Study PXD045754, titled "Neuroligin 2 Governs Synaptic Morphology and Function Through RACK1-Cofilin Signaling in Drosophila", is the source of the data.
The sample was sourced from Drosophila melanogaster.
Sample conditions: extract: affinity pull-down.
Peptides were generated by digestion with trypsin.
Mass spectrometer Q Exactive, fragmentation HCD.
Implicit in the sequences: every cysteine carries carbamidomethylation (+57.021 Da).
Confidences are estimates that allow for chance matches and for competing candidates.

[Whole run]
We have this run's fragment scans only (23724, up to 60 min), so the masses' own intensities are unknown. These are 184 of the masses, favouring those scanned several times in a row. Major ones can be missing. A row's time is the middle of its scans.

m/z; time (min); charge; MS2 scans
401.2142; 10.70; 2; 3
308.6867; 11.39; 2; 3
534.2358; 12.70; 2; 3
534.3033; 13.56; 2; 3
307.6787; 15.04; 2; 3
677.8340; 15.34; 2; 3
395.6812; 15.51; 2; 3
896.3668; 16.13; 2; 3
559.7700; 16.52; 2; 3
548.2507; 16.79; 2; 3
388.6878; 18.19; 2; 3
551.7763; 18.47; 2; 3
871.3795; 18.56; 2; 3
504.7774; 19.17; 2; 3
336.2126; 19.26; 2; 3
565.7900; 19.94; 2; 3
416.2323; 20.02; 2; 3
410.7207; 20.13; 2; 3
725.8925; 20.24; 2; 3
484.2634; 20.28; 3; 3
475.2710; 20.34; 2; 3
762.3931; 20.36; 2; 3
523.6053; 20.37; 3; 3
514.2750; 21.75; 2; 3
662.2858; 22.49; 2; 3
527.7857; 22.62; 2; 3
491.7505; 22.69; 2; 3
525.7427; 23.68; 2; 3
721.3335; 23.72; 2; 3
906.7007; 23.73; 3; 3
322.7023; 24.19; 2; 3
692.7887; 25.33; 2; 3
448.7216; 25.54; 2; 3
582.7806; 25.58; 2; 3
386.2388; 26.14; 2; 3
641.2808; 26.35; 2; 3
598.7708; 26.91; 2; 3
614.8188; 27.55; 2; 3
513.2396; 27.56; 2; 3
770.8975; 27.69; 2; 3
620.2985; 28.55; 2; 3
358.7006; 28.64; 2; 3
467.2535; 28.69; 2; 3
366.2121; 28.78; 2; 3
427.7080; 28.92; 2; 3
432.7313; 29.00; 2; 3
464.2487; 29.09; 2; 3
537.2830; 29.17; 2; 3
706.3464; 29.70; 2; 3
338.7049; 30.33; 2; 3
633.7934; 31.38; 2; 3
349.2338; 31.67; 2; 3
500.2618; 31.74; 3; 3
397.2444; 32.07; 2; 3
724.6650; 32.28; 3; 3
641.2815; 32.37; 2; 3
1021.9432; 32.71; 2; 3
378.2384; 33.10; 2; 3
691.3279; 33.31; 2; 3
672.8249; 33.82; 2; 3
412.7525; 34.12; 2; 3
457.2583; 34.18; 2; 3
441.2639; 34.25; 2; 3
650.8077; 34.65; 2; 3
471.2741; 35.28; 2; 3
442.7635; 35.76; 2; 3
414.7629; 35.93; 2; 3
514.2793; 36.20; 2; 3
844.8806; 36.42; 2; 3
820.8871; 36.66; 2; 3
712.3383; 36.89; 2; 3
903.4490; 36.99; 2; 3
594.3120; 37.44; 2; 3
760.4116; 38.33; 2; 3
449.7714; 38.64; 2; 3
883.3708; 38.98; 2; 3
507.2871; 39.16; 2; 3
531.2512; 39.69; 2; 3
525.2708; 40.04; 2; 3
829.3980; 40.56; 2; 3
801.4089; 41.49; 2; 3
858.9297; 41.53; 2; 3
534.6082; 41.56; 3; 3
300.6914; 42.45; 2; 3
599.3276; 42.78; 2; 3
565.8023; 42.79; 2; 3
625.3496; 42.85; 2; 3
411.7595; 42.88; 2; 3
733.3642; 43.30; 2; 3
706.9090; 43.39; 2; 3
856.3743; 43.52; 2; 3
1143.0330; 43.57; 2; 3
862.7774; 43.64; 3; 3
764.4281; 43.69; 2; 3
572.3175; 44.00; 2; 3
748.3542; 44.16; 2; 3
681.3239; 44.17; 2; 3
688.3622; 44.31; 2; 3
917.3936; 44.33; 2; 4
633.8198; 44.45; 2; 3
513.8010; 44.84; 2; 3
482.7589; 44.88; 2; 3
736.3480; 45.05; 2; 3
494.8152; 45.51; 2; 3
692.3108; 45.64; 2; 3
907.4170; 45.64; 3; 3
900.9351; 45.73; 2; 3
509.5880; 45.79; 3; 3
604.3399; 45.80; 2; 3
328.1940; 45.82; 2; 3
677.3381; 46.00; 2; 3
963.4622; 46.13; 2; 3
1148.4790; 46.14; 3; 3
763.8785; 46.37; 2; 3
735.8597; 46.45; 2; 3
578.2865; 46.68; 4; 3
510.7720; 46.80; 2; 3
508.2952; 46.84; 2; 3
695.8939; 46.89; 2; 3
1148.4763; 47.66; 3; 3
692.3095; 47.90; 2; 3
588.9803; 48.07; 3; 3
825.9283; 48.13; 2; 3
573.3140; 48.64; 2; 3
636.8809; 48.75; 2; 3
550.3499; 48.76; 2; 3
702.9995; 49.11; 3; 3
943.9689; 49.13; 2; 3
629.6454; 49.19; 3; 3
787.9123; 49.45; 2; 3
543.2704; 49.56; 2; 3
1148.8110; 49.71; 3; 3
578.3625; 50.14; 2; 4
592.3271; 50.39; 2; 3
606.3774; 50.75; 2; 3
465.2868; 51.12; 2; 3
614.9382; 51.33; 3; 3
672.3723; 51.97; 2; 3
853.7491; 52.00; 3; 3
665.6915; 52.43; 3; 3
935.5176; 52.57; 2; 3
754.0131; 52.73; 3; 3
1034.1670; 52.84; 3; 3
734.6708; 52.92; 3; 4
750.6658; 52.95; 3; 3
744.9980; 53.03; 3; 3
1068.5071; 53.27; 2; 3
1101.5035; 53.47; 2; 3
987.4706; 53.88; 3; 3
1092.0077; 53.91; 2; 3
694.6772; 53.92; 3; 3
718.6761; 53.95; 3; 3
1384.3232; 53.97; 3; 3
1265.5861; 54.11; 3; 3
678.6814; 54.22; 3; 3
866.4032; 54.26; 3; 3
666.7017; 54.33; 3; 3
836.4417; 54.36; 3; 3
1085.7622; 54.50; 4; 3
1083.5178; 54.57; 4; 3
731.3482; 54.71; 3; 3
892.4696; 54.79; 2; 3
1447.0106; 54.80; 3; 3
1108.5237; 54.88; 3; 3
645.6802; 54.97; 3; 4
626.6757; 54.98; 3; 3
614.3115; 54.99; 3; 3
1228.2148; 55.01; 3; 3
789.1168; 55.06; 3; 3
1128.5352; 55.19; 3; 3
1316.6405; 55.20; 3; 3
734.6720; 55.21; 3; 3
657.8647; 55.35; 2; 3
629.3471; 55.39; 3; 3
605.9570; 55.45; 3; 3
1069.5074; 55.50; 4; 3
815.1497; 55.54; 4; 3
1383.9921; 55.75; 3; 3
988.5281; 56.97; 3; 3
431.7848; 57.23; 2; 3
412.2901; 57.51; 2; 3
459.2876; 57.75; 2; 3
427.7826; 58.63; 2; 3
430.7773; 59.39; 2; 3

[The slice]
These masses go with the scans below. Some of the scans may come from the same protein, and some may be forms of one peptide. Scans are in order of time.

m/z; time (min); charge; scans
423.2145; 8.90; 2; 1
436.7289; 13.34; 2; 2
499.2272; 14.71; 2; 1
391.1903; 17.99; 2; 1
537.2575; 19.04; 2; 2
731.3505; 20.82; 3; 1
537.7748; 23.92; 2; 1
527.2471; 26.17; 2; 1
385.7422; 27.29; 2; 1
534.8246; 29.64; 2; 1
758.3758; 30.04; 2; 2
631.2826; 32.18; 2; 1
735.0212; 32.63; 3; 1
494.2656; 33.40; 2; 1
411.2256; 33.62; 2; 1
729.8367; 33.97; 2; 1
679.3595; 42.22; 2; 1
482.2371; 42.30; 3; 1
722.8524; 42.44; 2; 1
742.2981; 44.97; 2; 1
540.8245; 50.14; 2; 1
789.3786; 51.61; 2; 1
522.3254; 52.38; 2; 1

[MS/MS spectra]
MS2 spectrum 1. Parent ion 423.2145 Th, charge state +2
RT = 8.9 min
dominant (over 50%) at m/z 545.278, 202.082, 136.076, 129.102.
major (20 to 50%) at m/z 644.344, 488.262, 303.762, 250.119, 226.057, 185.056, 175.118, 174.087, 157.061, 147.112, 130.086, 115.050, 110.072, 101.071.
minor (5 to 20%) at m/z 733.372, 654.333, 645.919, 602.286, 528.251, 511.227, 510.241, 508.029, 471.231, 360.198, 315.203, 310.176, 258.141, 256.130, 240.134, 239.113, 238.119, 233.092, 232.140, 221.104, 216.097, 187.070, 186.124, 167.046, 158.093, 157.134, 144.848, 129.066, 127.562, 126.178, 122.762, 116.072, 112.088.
Assignments: 175.118 [y1+ +R], 232.140 [y2+ +G], 360.198 [y3+ +Q], 488.262 [y4+ +Q], 545.278 [y5+ +G], 644.344 [y6+ +V], 202.082 [b2+ +SN], 158.093 [y1-NH3+], 471.231 [y4-NH3+], 528.251 [y5-NH3+], 185.056 [b2-NH3+], 174.087 [a2+], 101.071 [immonium Q], 112.088 [immonium R-NH3]
Suggested sequence: SNVGQQGR
Confidence: 0.99
Lower-ranked matches: n/a
Protein: a variant or close relative of PDZ and LIM domain protein Zasp (Zasp52, A1ZA47)

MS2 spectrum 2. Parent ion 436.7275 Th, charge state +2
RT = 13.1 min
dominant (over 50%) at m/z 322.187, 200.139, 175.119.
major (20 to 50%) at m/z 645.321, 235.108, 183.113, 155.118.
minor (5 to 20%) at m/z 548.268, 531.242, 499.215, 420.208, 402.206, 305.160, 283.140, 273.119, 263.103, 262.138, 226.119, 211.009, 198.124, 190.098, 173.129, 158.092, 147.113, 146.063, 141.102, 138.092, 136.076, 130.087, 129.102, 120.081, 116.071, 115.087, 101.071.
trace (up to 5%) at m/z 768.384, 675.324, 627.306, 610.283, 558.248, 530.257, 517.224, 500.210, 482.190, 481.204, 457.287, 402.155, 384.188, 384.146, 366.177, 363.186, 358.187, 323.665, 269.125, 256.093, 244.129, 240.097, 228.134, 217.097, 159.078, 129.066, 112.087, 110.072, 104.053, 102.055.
Assignments: 147.113 [y1+ +K], 262.138 [y2+ +D], 363.186 [y3+ +T], 420.208 [y4+ +G], 548.268 [y5+ +Q], 645.321 [y6+ +P], 228.134 [b2+ +NL], 129.102 [y1-H2O+], 130.087 [y1-NH3+], 244.129 [y2-H2O+], 530.257 [y5-H2O+], 531.242 [y5-NH3+], 627.306 [y6-H2O+], 200.139 [a2+], 283.140 [internal PQG], 384.188 [internal PQGT], 499.215 [internal PQGTD], 101.071 [immonium Q]
Suggested sequence: NLPQGTDK
Confidence: 0.99
Lower-ranked matches: n/a
Protein: Phosphatidate cytidylyltransferase, photoreceptor-specific (Cds, P56079)

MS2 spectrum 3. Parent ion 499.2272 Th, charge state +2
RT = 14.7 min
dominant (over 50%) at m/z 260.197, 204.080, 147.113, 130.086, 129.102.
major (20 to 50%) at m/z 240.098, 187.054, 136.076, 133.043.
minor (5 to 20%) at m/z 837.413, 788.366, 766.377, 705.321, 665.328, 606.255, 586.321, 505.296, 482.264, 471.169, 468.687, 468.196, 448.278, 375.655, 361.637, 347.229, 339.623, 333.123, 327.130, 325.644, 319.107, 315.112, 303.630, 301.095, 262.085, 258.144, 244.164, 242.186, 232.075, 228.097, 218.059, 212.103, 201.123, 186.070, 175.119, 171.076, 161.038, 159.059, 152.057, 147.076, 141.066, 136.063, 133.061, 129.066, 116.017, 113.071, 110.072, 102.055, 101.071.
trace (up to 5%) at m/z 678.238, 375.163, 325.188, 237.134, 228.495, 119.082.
Assignments: 147.113 [y1+ +K], 260.197 [y2+ +L], 347.229 [y3+ +S], 448.278 [y4+ +T], 505.296 [y5+ +G], 665.328 [y6+ +C], 766.377 [y7+ +T], 837.413 [y8+ +A], 232.075 [b2+ +CA], 333.123 [b3+ +T], 129.102 [y1-H2O+], 130.086 [y1-NH3+], 242.186 [y2-H2O+], 315.112 [b3-H2O+], 133.043 [a1+], 204.080 [a2+], 201.123 [internal SL], 218.059 [internal CG], 262.085 [internal TC], 301.095 [internal TCG-H2O], 319.107 [internal TCG]
Suggested sequence: CATCGTSLK
Confidence: 0.99
Lower-ranked matches: n/a
Protein: PDZ and LIM domain protein Zasp (Zasp52, A1ZA47)

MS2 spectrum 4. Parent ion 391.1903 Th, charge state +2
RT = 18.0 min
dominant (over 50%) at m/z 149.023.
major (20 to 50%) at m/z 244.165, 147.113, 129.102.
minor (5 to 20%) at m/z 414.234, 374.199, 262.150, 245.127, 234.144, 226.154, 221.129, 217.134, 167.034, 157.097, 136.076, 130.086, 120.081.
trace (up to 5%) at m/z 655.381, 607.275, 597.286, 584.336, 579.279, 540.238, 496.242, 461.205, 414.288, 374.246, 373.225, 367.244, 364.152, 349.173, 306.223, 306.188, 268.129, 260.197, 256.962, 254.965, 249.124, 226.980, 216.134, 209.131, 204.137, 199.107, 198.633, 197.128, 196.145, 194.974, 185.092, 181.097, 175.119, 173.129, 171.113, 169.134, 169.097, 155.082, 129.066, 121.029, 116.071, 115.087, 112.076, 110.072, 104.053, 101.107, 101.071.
Assignments: 147.113 [y1+ +K], 234.144 [y2+ +S], 349.173 [y3+ +D], 496.242 [y4+ +F], 597.286 [y5+ +T], 185.092 [b2+ +SP], 129.102 [y1-H2O+], 130.086 [y1-NH3+], 216.134 [y2-H2O+], 579.279 [y5-H2O+], 268.129 [b3-H2O+], 157.097 [a2+], 364.152 [internal TFD], 461.205 [internal PTFD], 101.107 [immonium K], 120.081 [immonium F]
Suggested sequence: SPTFDSK
Confidence: 0.98
Lower-ranked matches: n/a
Protein: PDZ and LIM domain protein Zasp (Zasp52, A1ZA47)

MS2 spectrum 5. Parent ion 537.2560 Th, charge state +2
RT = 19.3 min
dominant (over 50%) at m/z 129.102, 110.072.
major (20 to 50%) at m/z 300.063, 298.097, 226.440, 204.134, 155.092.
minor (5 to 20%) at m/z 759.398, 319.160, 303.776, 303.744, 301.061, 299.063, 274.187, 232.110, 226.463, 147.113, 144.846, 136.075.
Assignments: 147.113 [y1+ +K], 204.134 [y2+ +G], 319.160 [y3+ +D], 298.097 [b2+ +HC], 129.102 [y1-H2O+], 759.398 [y8-NH3+], 110.072 [immonium H]
Suggested sequence: HCVTGSLDGK
Confidence: 0.80
Lower-ranked matches: something else (0.20)
Protein: Guanine nucleotide-binding protein subunit beta-2 (Gbeta76C, P29829), if the peptide is right

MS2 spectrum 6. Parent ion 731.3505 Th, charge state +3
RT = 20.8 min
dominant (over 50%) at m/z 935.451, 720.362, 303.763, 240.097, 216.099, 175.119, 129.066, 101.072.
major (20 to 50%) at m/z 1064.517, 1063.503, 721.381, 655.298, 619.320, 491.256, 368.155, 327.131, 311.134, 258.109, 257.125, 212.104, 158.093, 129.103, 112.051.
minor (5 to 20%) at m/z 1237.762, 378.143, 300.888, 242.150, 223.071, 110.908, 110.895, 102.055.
Assignments: 175.119 [y1+ +R], 491.256 [y4+ +SQT], 619.320 [y5+ +Q], 720.362 [y6+ +T], 935.451 [y8+ +SQ], 1063.503 [y9+ +Q], 258.109 [b2+ +EQ], 158.093 [y1-NH3+], 240.097 [b2-H2O+], 327.131 [b3-H2O+], 655.298 [b6-H2O+], 102.055 [a1+], 216.099 [internal QS], 242.150 [internal QL], 257.125 [internal QQ], 101.072 [immonium Q]
Suggested sequence: EQSSQLQQQAQSQTQSQTR with an M+1 precursor
Confidence: 0.90
Lower-ranked matches: n/a
Protein: PDZ and LIM domain protein Zasp (Zasp52, A1ZA47)

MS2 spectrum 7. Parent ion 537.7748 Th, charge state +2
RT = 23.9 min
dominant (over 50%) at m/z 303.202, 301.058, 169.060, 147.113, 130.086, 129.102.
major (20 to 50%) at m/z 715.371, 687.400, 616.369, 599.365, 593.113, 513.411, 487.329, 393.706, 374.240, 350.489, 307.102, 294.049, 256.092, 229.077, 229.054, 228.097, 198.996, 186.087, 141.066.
Assignments: 147.113 [y1+ +K], 303.202 [y3+ +GV], 374.240 [y4+ +A], 487.329 [y5+ +L], 616.369 [y6+ +E], 687.400 [y7+ +A], 129.102 [y1-H2O+], 130.086 [y1-NH3+], 169.060 [b2-H2O+], 256.092 [b3-H2O+], 186.087 [internal NA]
Suggested sequence: EGSNAELAGVK
Confidence: 0.99
Lower-ranked matches: n/a
Protein: Inactivation-no-after-potential D protein (inaD, Q24008)

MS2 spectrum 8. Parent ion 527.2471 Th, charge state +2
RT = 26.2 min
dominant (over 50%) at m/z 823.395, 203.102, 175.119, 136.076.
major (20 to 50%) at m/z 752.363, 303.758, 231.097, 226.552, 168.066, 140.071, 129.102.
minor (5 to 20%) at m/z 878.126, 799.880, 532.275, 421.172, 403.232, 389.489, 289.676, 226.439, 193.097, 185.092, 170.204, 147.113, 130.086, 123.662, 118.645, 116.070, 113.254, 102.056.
Assignments: 175.119 [y1+ +R], 403.232 [y3+ +ID], 532.275 [y4+ +E], 752.363 [y6+ +GY], 823.395 [y7+ +A], 231.097 [b2+ +TE], 203.102 [a2+], 421.172 [internal EAGY], 102.056 [immonium E], 136.076 [immonium Y]
Suggested sequence: TEAGYEIDR
Confidence: 0.99
Lower-ranked matches: n/a
Protein: Inactivation-no-after-potential D protein (inaD, Q24008)

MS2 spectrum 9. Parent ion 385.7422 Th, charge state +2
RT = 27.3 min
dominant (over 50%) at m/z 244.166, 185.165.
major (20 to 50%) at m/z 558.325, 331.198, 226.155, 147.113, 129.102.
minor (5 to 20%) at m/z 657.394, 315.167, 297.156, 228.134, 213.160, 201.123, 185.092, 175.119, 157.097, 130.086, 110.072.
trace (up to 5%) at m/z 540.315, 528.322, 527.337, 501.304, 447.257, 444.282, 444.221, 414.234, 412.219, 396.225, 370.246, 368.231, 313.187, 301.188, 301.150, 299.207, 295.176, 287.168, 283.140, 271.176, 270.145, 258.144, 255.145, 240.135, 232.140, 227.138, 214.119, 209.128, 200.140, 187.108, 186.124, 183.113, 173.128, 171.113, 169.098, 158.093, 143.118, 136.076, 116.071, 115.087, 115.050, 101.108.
Assignments: 147.113 [y1+ +K], 244.166 [y2+ +P], 331.198 [y3+ +S], 444.282 [y4+ +I], 501.304 [y5+ +G], 558.325 [y6+ +G], 657.394 [y7+ +V], 213.160 [b2+ +LV], 129.102 [y1-H2O+], 130.086 [y1-NH3+], 226.155 [y2-H2O+], 227.138 [y2-NH3+], 313.187 [y3-H2O+], 540.315 [y6-H2O+], 185.165 [a2+], 115.050 [internal GG], 143.118 [internal GI-CO], 157.097 [internal VG], 171.113 [internal GI], 173.128 [internal IS-CO], 183.113 [internal IS-H2O], 185.092 [internal SP], 201.123 [internal IS], 214.119 [internal VGG], 228.134 [internal GGI], 240.135 [internal GIS-H2O], 258.144 [internal GIS], 315.167 [internal GGIS], 101.108 [immonium K]
Suggested sequence: LVGGISPK
Confidence: 0.99
Lower-ranked matches: n/a
Protein: Succinate--CoA ligase [ADP/GDP-forming] subunit alpha, mitochondrial (Scsalpha1, Q94522)

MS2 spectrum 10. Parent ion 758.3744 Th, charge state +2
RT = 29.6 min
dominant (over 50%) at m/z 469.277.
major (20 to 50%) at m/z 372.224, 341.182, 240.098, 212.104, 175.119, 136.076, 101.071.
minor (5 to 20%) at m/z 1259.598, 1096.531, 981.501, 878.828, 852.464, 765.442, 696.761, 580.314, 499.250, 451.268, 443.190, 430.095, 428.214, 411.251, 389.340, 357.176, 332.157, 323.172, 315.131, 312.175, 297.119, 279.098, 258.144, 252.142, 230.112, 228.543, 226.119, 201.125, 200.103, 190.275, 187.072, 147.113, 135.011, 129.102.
Assignments: 147.113 [y1+ +K], 372.224 [y3+ +PQ], 469.277 [y4+ +P], 187.072 [b2+ +AD], 315.131 [b3+ +Q], 443.190 [b4+ +Q], 129.102 [y1-H2O+], 258.144 [y2-NH3+], 451.268 [y4-H2O+], 580.314 [y5-H2O+], 297.119 [b3-H2O+], 323.172 [internal PPQ], 101.071 [immonium Q], 136.076 [immonium Y]
Suggested sequence: ADQQIAQYEPPQK
Confidence: 0.95
Lower-ranked matches: n/a
Protein: Guanine nucleotide-binding protein subunit beta-2 (Gbeta76C, P29829)

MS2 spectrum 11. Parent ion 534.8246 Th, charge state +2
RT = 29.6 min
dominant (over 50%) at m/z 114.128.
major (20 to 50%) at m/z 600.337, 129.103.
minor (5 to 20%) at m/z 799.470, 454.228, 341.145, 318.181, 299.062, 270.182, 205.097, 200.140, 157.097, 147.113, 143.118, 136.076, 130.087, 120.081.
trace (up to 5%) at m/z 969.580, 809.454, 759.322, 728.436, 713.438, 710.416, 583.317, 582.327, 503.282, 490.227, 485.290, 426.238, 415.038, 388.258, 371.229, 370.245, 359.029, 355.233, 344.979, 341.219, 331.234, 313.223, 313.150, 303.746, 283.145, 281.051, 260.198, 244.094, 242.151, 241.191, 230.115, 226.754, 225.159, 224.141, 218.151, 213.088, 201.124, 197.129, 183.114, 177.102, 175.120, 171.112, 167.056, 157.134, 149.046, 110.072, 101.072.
Assignments: 147.113 [y1+ +K], 260.198 [y2+ +L], 388.258 [y3+ +Q], 503.282 [y4+ +D], 600.337 [y5+ +P], 728.436 [y6+ +K], 799.470 [y7+ +A], 969.580 [y9+ +GL], 485.290 [y9++], 157.097 [b2+ +VG], 270.182 [b3+ +L], 341.219 [b4+ +A], 809.454 [b8+], 130.087 [y1-NH3+], 370.245 [y3-H2O+], 371.229 [y3-NH3+], 582.327 [y5-H2O+], 583.317 [y5-NH3+], 710.416 [y6-H2O+], 129.103 [a2+], 313.223 [a4+], 242.151 [internal GLA], 341.145 [internal PDQ], 454.228 [internal PDQL], 101.072 [immonium Q]
Suggested sequence: VGLAKPDQLK
Confidence: 0.99
Lower-ranked matches: n/a
Protein: Eukaryotic translation initiation factor eIF1 (eIF1, Q9VZS3)

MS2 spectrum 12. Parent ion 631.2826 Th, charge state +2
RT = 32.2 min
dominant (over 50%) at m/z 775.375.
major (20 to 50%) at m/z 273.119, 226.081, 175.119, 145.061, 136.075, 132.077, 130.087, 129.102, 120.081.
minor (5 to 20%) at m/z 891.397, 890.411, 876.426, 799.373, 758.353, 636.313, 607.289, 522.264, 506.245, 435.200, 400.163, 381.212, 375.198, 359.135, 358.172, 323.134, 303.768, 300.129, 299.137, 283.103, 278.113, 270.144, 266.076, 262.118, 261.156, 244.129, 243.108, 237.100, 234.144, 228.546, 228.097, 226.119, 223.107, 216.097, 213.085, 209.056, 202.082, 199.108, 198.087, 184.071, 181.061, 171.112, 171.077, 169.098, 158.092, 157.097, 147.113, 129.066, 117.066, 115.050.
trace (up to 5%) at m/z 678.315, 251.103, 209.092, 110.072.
Assignments: 147.113 [y1+ +K], 261.156 [y2+ +N], 375.198 [y3+ +N], 522.264 [y4+ +F], 636.313 [y5+ +N], 799.373 [y6+ +Y], 243.108 [b2+ +NQ], 300.129 [b3+ +G], 129.102 [y1-H2O+], 130.087 [y1-NH3+], 244.129 [y2-NH3+], 358.172 [y3-NH3+], 226.081 [b2-NH3+], 283.103 [b3-NH3+], 120.081 [immonium F], 136.075 [immonium Y]
Suggested sequence: NQGYYNFNNK
Confidence: 0.99
Lower-ranked matches: n/a
Protein: PDZ and LIM domain protein Zasp (Zasp52, A1ZA47)

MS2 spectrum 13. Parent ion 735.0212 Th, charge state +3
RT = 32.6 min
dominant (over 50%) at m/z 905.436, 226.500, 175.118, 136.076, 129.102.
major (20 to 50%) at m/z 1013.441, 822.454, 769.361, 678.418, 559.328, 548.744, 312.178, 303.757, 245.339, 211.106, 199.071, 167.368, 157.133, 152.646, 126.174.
Assignments: 175.118 [y1+ +R], 559.328 [y5+], 905.436 [y9+], 769.361 [b7+], 1013.441 [b9+ +ED], 548.744 [b10-H2O++]
Suggested sequence: KGEDEPLEDTAISGSDAANKR
Confidence: 0.90
Lower-ranked matches: n/a
Protein: Phosphatidate cytidylyltransferase, photoreceptor-specific (Cds, P56079)

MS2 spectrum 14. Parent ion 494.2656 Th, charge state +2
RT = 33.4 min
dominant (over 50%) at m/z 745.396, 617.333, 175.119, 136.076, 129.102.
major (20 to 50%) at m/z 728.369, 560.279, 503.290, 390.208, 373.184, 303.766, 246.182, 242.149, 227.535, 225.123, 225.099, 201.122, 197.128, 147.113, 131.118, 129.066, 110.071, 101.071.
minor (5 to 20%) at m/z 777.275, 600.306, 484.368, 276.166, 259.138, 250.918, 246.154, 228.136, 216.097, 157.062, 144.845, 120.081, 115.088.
Assignments: 175.119 [y1+ +R], 276.166 [y2+ +T], 390.208 [y3+ +N], 503.290 [y4+ +L], 617.333 [y5+ +N], 745.396 [y6+ +Q], 259.138 [y2-NH3+], 373.184 [y3-NH3+], 600.306 [y5-NH3+], 728.369 [y6-NH3+], 225.123 [b2-H2O+], 216.097 [internal NT], 242.149 [internal IQ], 101.071 [immonium Q]
Suggested sequence: (ac)-SIQNLNTR
Confidence: 0.99
Lower-ranked matches: n/a
Protein: Eukaryotic translation initiation factor eIF1 (eIF1, Q9VZS3)

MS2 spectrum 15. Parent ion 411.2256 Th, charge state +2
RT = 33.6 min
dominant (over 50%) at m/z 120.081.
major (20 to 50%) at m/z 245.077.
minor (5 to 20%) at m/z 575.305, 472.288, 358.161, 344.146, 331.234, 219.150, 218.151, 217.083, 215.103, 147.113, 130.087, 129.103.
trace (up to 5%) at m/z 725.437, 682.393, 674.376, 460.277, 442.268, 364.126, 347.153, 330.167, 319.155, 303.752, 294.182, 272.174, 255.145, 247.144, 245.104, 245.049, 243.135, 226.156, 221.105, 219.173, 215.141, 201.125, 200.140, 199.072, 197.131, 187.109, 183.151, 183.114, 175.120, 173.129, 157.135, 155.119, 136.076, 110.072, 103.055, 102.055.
Assignments: 147.113 [y1+ +K], 218.151 [y2+ +A], 331.234 [y3+ +L], 460.277 [y4+ +E], 575.305 [y5+ +D], 674.376 [y6+ +V], 247.144 [b2+ +FV], 129.103 [y1-H2O+], 130.087 [y1-NH3+], 200.140 [y2-H2O+], 201.125 [y2-NH3+], 442.268 [y4-H2O+], 219.150 [a2+], 187.109 [internal VD-CO], 215.103 [internal VD], 215.141 [internal EL-CO], 217.083 [internal DE-CO], 243.135 [internal EL], 245.077 [internal DE], 344.146 [internal VDE], 358.161 [internal DEL], 102.055 [immonium E], 120.081 [immonium F]
Suggested sequence: FVDELAK
Confidence: 0.99
Lower-ranked matches: n/a
Protein: Phosphatidate cytidylyltransferase, photoreceptor-specific (Cds, P56079)

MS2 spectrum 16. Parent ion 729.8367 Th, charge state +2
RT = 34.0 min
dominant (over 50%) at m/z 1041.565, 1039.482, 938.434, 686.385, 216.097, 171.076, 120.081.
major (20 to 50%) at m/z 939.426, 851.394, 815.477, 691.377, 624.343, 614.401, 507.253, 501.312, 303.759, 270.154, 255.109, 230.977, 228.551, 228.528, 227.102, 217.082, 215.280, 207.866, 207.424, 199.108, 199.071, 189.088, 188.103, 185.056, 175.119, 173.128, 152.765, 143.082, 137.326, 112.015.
Assignments: 175.119 [y1+ +R], 507.253 [y5+], 691.377 [y7+ +AL], 851.394 [y8+ +C], 938.434 [y9+ +S], 1039.482 [y10+ +T], 216.097 [b2+ +NT], 199.071 [b2-NH3+], 255.109 [b3-H2O+], 188.103 [a2+], 120.081 [immonium F]
Suggested sequence: NTGFTSCALSTSGR
Confidence: 0.99
Lower-ranked matches: n/a
Protein: Guanine nucleotide-binding protein subunit beta-2 (Gbeta76C, P29829)

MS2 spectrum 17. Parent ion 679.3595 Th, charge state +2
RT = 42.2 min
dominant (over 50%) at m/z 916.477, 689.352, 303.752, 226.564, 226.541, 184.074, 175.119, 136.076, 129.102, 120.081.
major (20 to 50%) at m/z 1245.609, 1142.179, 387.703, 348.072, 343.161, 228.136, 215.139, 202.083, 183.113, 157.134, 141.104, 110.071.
Assignments: 175.119 [y1+ +R], 689.352 [y6+], 916.477 [y8+ +NL], 228.136 [b2+ +LN], 343.161 [b3+ +D]
Suggested sequence: LNDVNLSNIAER
Confidence: 0.85
Lower-ranked matches: something else (0.15)
Protein: G protein beta subunit 5 (Gbeta5, Q9W3J1)

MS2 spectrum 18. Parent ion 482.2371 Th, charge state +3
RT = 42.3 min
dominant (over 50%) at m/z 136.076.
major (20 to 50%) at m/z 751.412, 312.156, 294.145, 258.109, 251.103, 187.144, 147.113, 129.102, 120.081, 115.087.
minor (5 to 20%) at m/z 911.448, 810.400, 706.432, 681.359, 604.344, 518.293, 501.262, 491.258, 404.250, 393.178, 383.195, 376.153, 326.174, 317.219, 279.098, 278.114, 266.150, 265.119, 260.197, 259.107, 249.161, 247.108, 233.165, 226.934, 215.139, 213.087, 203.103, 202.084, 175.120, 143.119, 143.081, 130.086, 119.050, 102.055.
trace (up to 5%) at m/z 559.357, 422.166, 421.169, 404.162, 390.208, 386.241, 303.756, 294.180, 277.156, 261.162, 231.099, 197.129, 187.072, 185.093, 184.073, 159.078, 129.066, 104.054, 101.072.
Assignments: 147.113 [y1+ +K], 260.197 [y2+ +I], 317.219 [y3+ +G], 404.250 [y4+ +S], 518.293 [y5+ +N], 681.359 [y6+ +Y], 810.400 [y7+ +E], 911.448 [y8+ +T], 143.081 [b2+ +AA], 258.109 [b3+ +D], 421.169 [b4+ +Y], 129.102 [y1-H2O+], 130.086 [y1-NH3+], 386.241 [y4-H2O+], 501.262 [y5-NH3+], 115.087 [a2+], 393.178 [a4+], 159.078 [internal AD-CO], 184.073 [internal NS-H2O], 187.072 [internal AD], 187.144 [internal LT-CO], 197.129 [internal LT-H2O], 202.084 [internal NS], 203.103 [internal TE-CO], 213.087 [internal TE-H2O], 215.139 [internal LT], 231.099 [internal TE], 249.161 [internal YL-CO], 251.103 [internal DY-CO], 277.156 [internal YL], 278.114 [internal YN], 279.098 [internal DY], 422.166 [internal YNSG], 102.055 [immonium E], 136.076 [immonium Y]
Suggested sequence: AADYLTEYNSGIK
Confidence: 0.99
Lower-ranked matches: n/a
Protein: Succinate--CoA ligase [ADP/GDP-forming] subunit alpha, mitochondrial (Scsalpha1, Q94522)

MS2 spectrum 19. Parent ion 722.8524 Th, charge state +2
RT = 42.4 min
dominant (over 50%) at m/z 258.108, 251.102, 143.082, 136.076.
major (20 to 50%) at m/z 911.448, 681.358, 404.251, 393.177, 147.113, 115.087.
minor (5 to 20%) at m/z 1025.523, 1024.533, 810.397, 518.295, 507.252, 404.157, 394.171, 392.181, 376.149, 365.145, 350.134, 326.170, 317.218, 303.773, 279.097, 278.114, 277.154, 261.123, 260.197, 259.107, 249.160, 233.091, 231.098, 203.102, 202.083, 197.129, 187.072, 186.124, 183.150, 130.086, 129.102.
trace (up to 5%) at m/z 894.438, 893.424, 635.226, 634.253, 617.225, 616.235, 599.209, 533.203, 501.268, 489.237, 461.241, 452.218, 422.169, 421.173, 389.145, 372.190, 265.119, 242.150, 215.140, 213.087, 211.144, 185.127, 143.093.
The same neutral mass as scan 18, at another charge and at about the same time. Recurring here: that scan's y1+, y2+, y3+, y4+, y5+, y6+, y7+ and y8+.
Assignments: 147.113 [y1+ +K], 260.197 [y2+ +I], 317.218 [y3+ +G], 404.251 [y4+ +S], 518.295 [y5+ +N], 681.358 [y6+ +Y], 810.397 [y7+ +E], 911.448 [y8+ +T], 1024.533 [y9+ +L], 143.082 [b2+ +AA], 258.108 [b3+ +D], 421.173 [b4+ +Y], 129.102 [y1-H2O+], 130.086 [y1-NH3+], 501.268 [y5-NH3+], 115.087 [a2+], 393.177 [a4+], 187.072 [internal AD], 197.129 [internal LT-H2O], 202.083 [internal NS], 203.102 [internal TE-CO], 213.087 [internal TE-H2O], 215.140 [internal LT], 231.098 [internal TE], 249.160 [internal YL-CO], 251.102 [internal DY-CO], 277.154 [internal YL], 278.114 [internal YN], 279.097 [internal DY], 350.134 [internal ADY], 365.145 [internal YNS], 372.190 [internal NSGI], 392.181 [internal DYL], 422.169 [internal YNSG], 136.076 [immonium Y]
Suggested sequence: AADYLTEYNSGIK
Confidence: 0.99
Lower-ranked matches: n/a
Protein: Succinate--CoA ligase [ADP/GDP-forming] subunit alpha, mitochondrial (Scsalpha1, Q94522)

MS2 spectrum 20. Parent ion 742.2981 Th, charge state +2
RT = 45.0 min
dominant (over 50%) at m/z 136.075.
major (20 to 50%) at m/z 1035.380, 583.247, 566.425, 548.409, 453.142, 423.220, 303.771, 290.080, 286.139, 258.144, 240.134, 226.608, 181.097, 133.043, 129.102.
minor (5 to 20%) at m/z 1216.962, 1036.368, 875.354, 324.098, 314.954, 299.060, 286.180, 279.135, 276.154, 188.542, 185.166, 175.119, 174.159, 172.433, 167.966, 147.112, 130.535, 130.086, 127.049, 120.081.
Assignments: 147.112 [y1+ +K], 276.154 [y2+ +E], 423.220 [y3+ +F], 583.247 [y4+ +C], 875.354 [y6+ +EY], 1035.380 [y7+ +C], 286.139 [b3+ +GDL], 129.102 [y1-H2O+], 130.086 [y1-NH3+], 258.144 [a3+], 453.142 [internal YCE], 120.081 [immonium F], 133.043 [immonium C(cam)], 136.075 [immonium Y]
Suggested sequence: GDLYCEYCFEK
Confidence: 0.99
Lower-ranked matches: n/a
Protein: PDZ and LIM domain protein Zasp (Zasp52, A1ZA47)

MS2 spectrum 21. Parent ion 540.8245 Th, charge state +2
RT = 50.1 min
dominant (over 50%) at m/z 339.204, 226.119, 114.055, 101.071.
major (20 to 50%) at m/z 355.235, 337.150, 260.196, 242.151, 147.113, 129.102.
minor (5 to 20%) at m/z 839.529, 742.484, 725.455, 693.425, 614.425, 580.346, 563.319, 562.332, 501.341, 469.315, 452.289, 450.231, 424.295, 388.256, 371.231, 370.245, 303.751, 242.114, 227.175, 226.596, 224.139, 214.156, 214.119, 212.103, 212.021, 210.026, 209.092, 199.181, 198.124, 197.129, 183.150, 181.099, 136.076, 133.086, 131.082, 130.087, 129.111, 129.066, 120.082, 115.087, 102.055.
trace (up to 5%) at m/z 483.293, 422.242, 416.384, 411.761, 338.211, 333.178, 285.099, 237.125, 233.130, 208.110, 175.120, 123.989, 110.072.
Assignments: 147.113 [y1+ +K], 260.196 [y2+ +I], 388.256 [y3+ +Q], 501.341 [y4+ +L], 614.425 [y5+ +L], 742.484 [y6+ +Q], 839.529 [y7+ +P], 114.055 [b1+ +(ac)-A], 242.114 [b2+ +Q], 129.102 [y1-H2O+], 130.087 [y1-NH3+], 370.245 [y3-H2O+], 371.231 [y3-NH3+], 725.455 [y6-NH3+], 411.761 [y7-NH3++], 214.119 [a2+], 339.204 [internal PQL], 355.235 [internal QLL], 452.289 [internal PQLL], 483.293 [internal QLLQ], 580.346 [internal PQLLQ], 101.071 [immonium Q]
Suggested sequence: (ac)-AQPQLLQIK
Confidence: 0.99
Lower-ranked matches: n/a
Protein: PDZ and LIM domain protein Zasp (Zasp52, A1ZA47)

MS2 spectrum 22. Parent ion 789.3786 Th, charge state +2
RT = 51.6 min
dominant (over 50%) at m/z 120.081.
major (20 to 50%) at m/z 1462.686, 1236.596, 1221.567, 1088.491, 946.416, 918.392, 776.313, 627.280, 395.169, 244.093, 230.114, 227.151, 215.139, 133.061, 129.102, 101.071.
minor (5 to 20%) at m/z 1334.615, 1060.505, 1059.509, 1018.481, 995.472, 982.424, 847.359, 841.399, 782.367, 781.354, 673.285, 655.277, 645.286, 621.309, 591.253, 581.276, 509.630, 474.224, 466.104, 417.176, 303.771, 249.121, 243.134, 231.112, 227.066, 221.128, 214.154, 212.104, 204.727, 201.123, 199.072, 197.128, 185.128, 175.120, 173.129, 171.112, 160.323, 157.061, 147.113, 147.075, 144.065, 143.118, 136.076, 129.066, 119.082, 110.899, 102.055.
Assignments: 175.120 [y1+ +R], 621.309 [y4+ +PWY], 781.354 [y5+ +C], 995.472 [y7+ +TL], 1221.567 [y9+ +PE], 1462.686 [y11+ +QI], 244.093 [b2+ +DQ], 227.066 [b2-NH3+], 101.071 [immonium Q], 102.055 [immonium E], 136.076 [immonium Y]
Suggested sequence: DQIPETLCPWYR
Confidence: 0.99
Lower-ranked matches: n/a
Protein: Elongation factor 1 alpha-like factor (eRF3, P91944)

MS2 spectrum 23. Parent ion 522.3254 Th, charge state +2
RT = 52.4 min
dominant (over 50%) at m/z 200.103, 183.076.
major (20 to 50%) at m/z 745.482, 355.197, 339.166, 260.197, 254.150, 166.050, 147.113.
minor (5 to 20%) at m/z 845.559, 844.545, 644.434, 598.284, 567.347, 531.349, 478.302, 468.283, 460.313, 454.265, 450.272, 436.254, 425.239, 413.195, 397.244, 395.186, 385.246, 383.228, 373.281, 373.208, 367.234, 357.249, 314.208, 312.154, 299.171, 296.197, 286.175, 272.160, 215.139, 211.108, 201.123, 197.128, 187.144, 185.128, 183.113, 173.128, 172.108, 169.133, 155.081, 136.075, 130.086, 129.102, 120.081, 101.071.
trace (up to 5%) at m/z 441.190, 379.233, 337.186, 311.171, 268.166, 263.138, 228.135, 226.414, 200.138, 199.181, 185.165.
Assignments: 147.113 [y1+ +K], 260.197 [y2+ +L], 373.281 [y3+ +I], 460.313 [y4+ +S], 531.349 [y5+ +A], 644.434 [y6+ +L], 745.482 [y7+ +T], 844.545 [y8+ +V], 200.103 [b2+ +AQ], 299.171 [b3+ +V], 129.102 [y1-H2O+], 130.086 [y1-NH3+], 314.208 [y6-NH3++], 183.076 [b2-NH3+], 172.108 [a2+], 173.128 [internal VT-CO], 183.113 [internal VT-H2O], 185.128 [internal LA], 187.144 [internal TL-CO], 197.128 [internal TL-H2O], 200.138 [internal QV-CO], 201.123 [internal VT], 215.139 [internal TL], 228.135 [internal QV], 254.150 [internal LAS-H2O], 268.166 [internal TLA-H2O], 272.160 [internal LAS], 286.175 [internal TLA], 373.208 [internal TLAS], 385.246 [internal VTLA], 101.071 [immonium Q]
Suggested sequence: AQVTLASILK
Confidence: 0.99
Lower-ranked matches: n/a
Protein: Phosphoglycerate mutase (Pglym78, A5XD83)

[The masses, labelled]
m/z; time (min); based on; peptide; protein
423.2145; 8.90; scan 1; SNVGQQGR; a variant or close relative of Zasp52
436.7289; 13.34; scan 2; NLPQGTDK; Cds
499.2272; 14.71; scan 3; CATCGTSLK; Zasp52
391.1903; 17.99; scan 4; SPTFDSK; Zasp52
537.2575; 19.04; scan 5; HCVTGSLDGK (uncertain); Gbeta76C, if the peptide is right
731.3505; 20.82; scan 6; EQSSQLQQQAQSQTQSQTR with an M+1 precursor; Zasp52
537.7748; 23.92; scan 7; EGSNAELAGVK; inaD
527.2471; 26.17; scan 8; TEAGYEIDR; inaD
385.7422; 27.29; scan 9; LVGGISPK; Scsalpha1
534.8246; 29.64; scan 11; VGLAKPDQLK; eIF1
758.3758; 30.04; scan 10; ADQQIAQYEPPQK; Gbeta76C
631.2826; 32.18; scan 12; NQGYYNFNNK; Zasp52
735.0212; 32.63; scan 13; KGEDEPLEDTAISGSDAANKR; Cds
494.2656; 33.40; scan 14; (ac)-SIQNLNTR; eIF1
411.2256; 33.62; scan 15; FVDELAK; Cds
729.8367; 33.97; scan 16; NTGFTSCALSTSGR; Gbeta76C
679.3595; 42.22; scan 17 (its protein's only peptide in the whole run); LNDVNLSNIAER; Gbeta5 (rests on one peptide)
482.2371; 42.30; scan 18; AADYLTEYNSGIK; Scsalpha1
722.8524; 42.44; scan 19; AADYLTEYNSGIK; Scsalpha1
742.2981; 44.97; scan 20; GDLYCEYCFEK; Zasp52
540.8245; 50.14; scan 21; (ac)-AQPQLLQIK; Zasp52
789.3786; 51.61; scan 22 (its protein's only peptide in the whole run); DQIPETLCPWYR; eRF3 (rests on one peptide)
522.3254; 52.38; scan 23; AQVTLASILK; Pglym78

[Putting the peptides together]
- Scans 1, 3, 4, 6, 12, 20 and 21: 7 peptides of PDZ and LIM domain protein Zasp (Zasp52, A1ZA47) or of its close relatives.
- Scans 2, 13 and 15: 3 peptides of Phosphatidate cytidylyltransferase, photoreceptor-specific (Cds, P56079). These scans cover residues 8-28 and 50-64 of its 447 residues.
- Scans 7 and 8: 2 peptides of Inactivation-no-after-potential D protein (inaD, Q24008). These scans cover residues 199-207 and 398-408 of its 674 residues.
- Scans 9, 18 and 19: 2 peptides of Succinate--CoA ligase [ADP/GDP-forming] subunit alpha, mitochondrial (Scsalpha1, Q94522). These scans cover residues 64-71 and 248-260 of its 328 residues.
- Scans 10 and 16: 2 peptides of Guanine nucleotide-binding protein subunit beta-2 (Gbeta76C, P29829). These scans cover residues 263-289 of its 346 residues. Scan 5 may belong here too.
- Scans 11 and 14: 2 peptides of Eukaryotic translation initiation factor eIF1 (eIF1, Q9VZS3). These scans cover residues 2-9 and 97-106 of its 110 residues.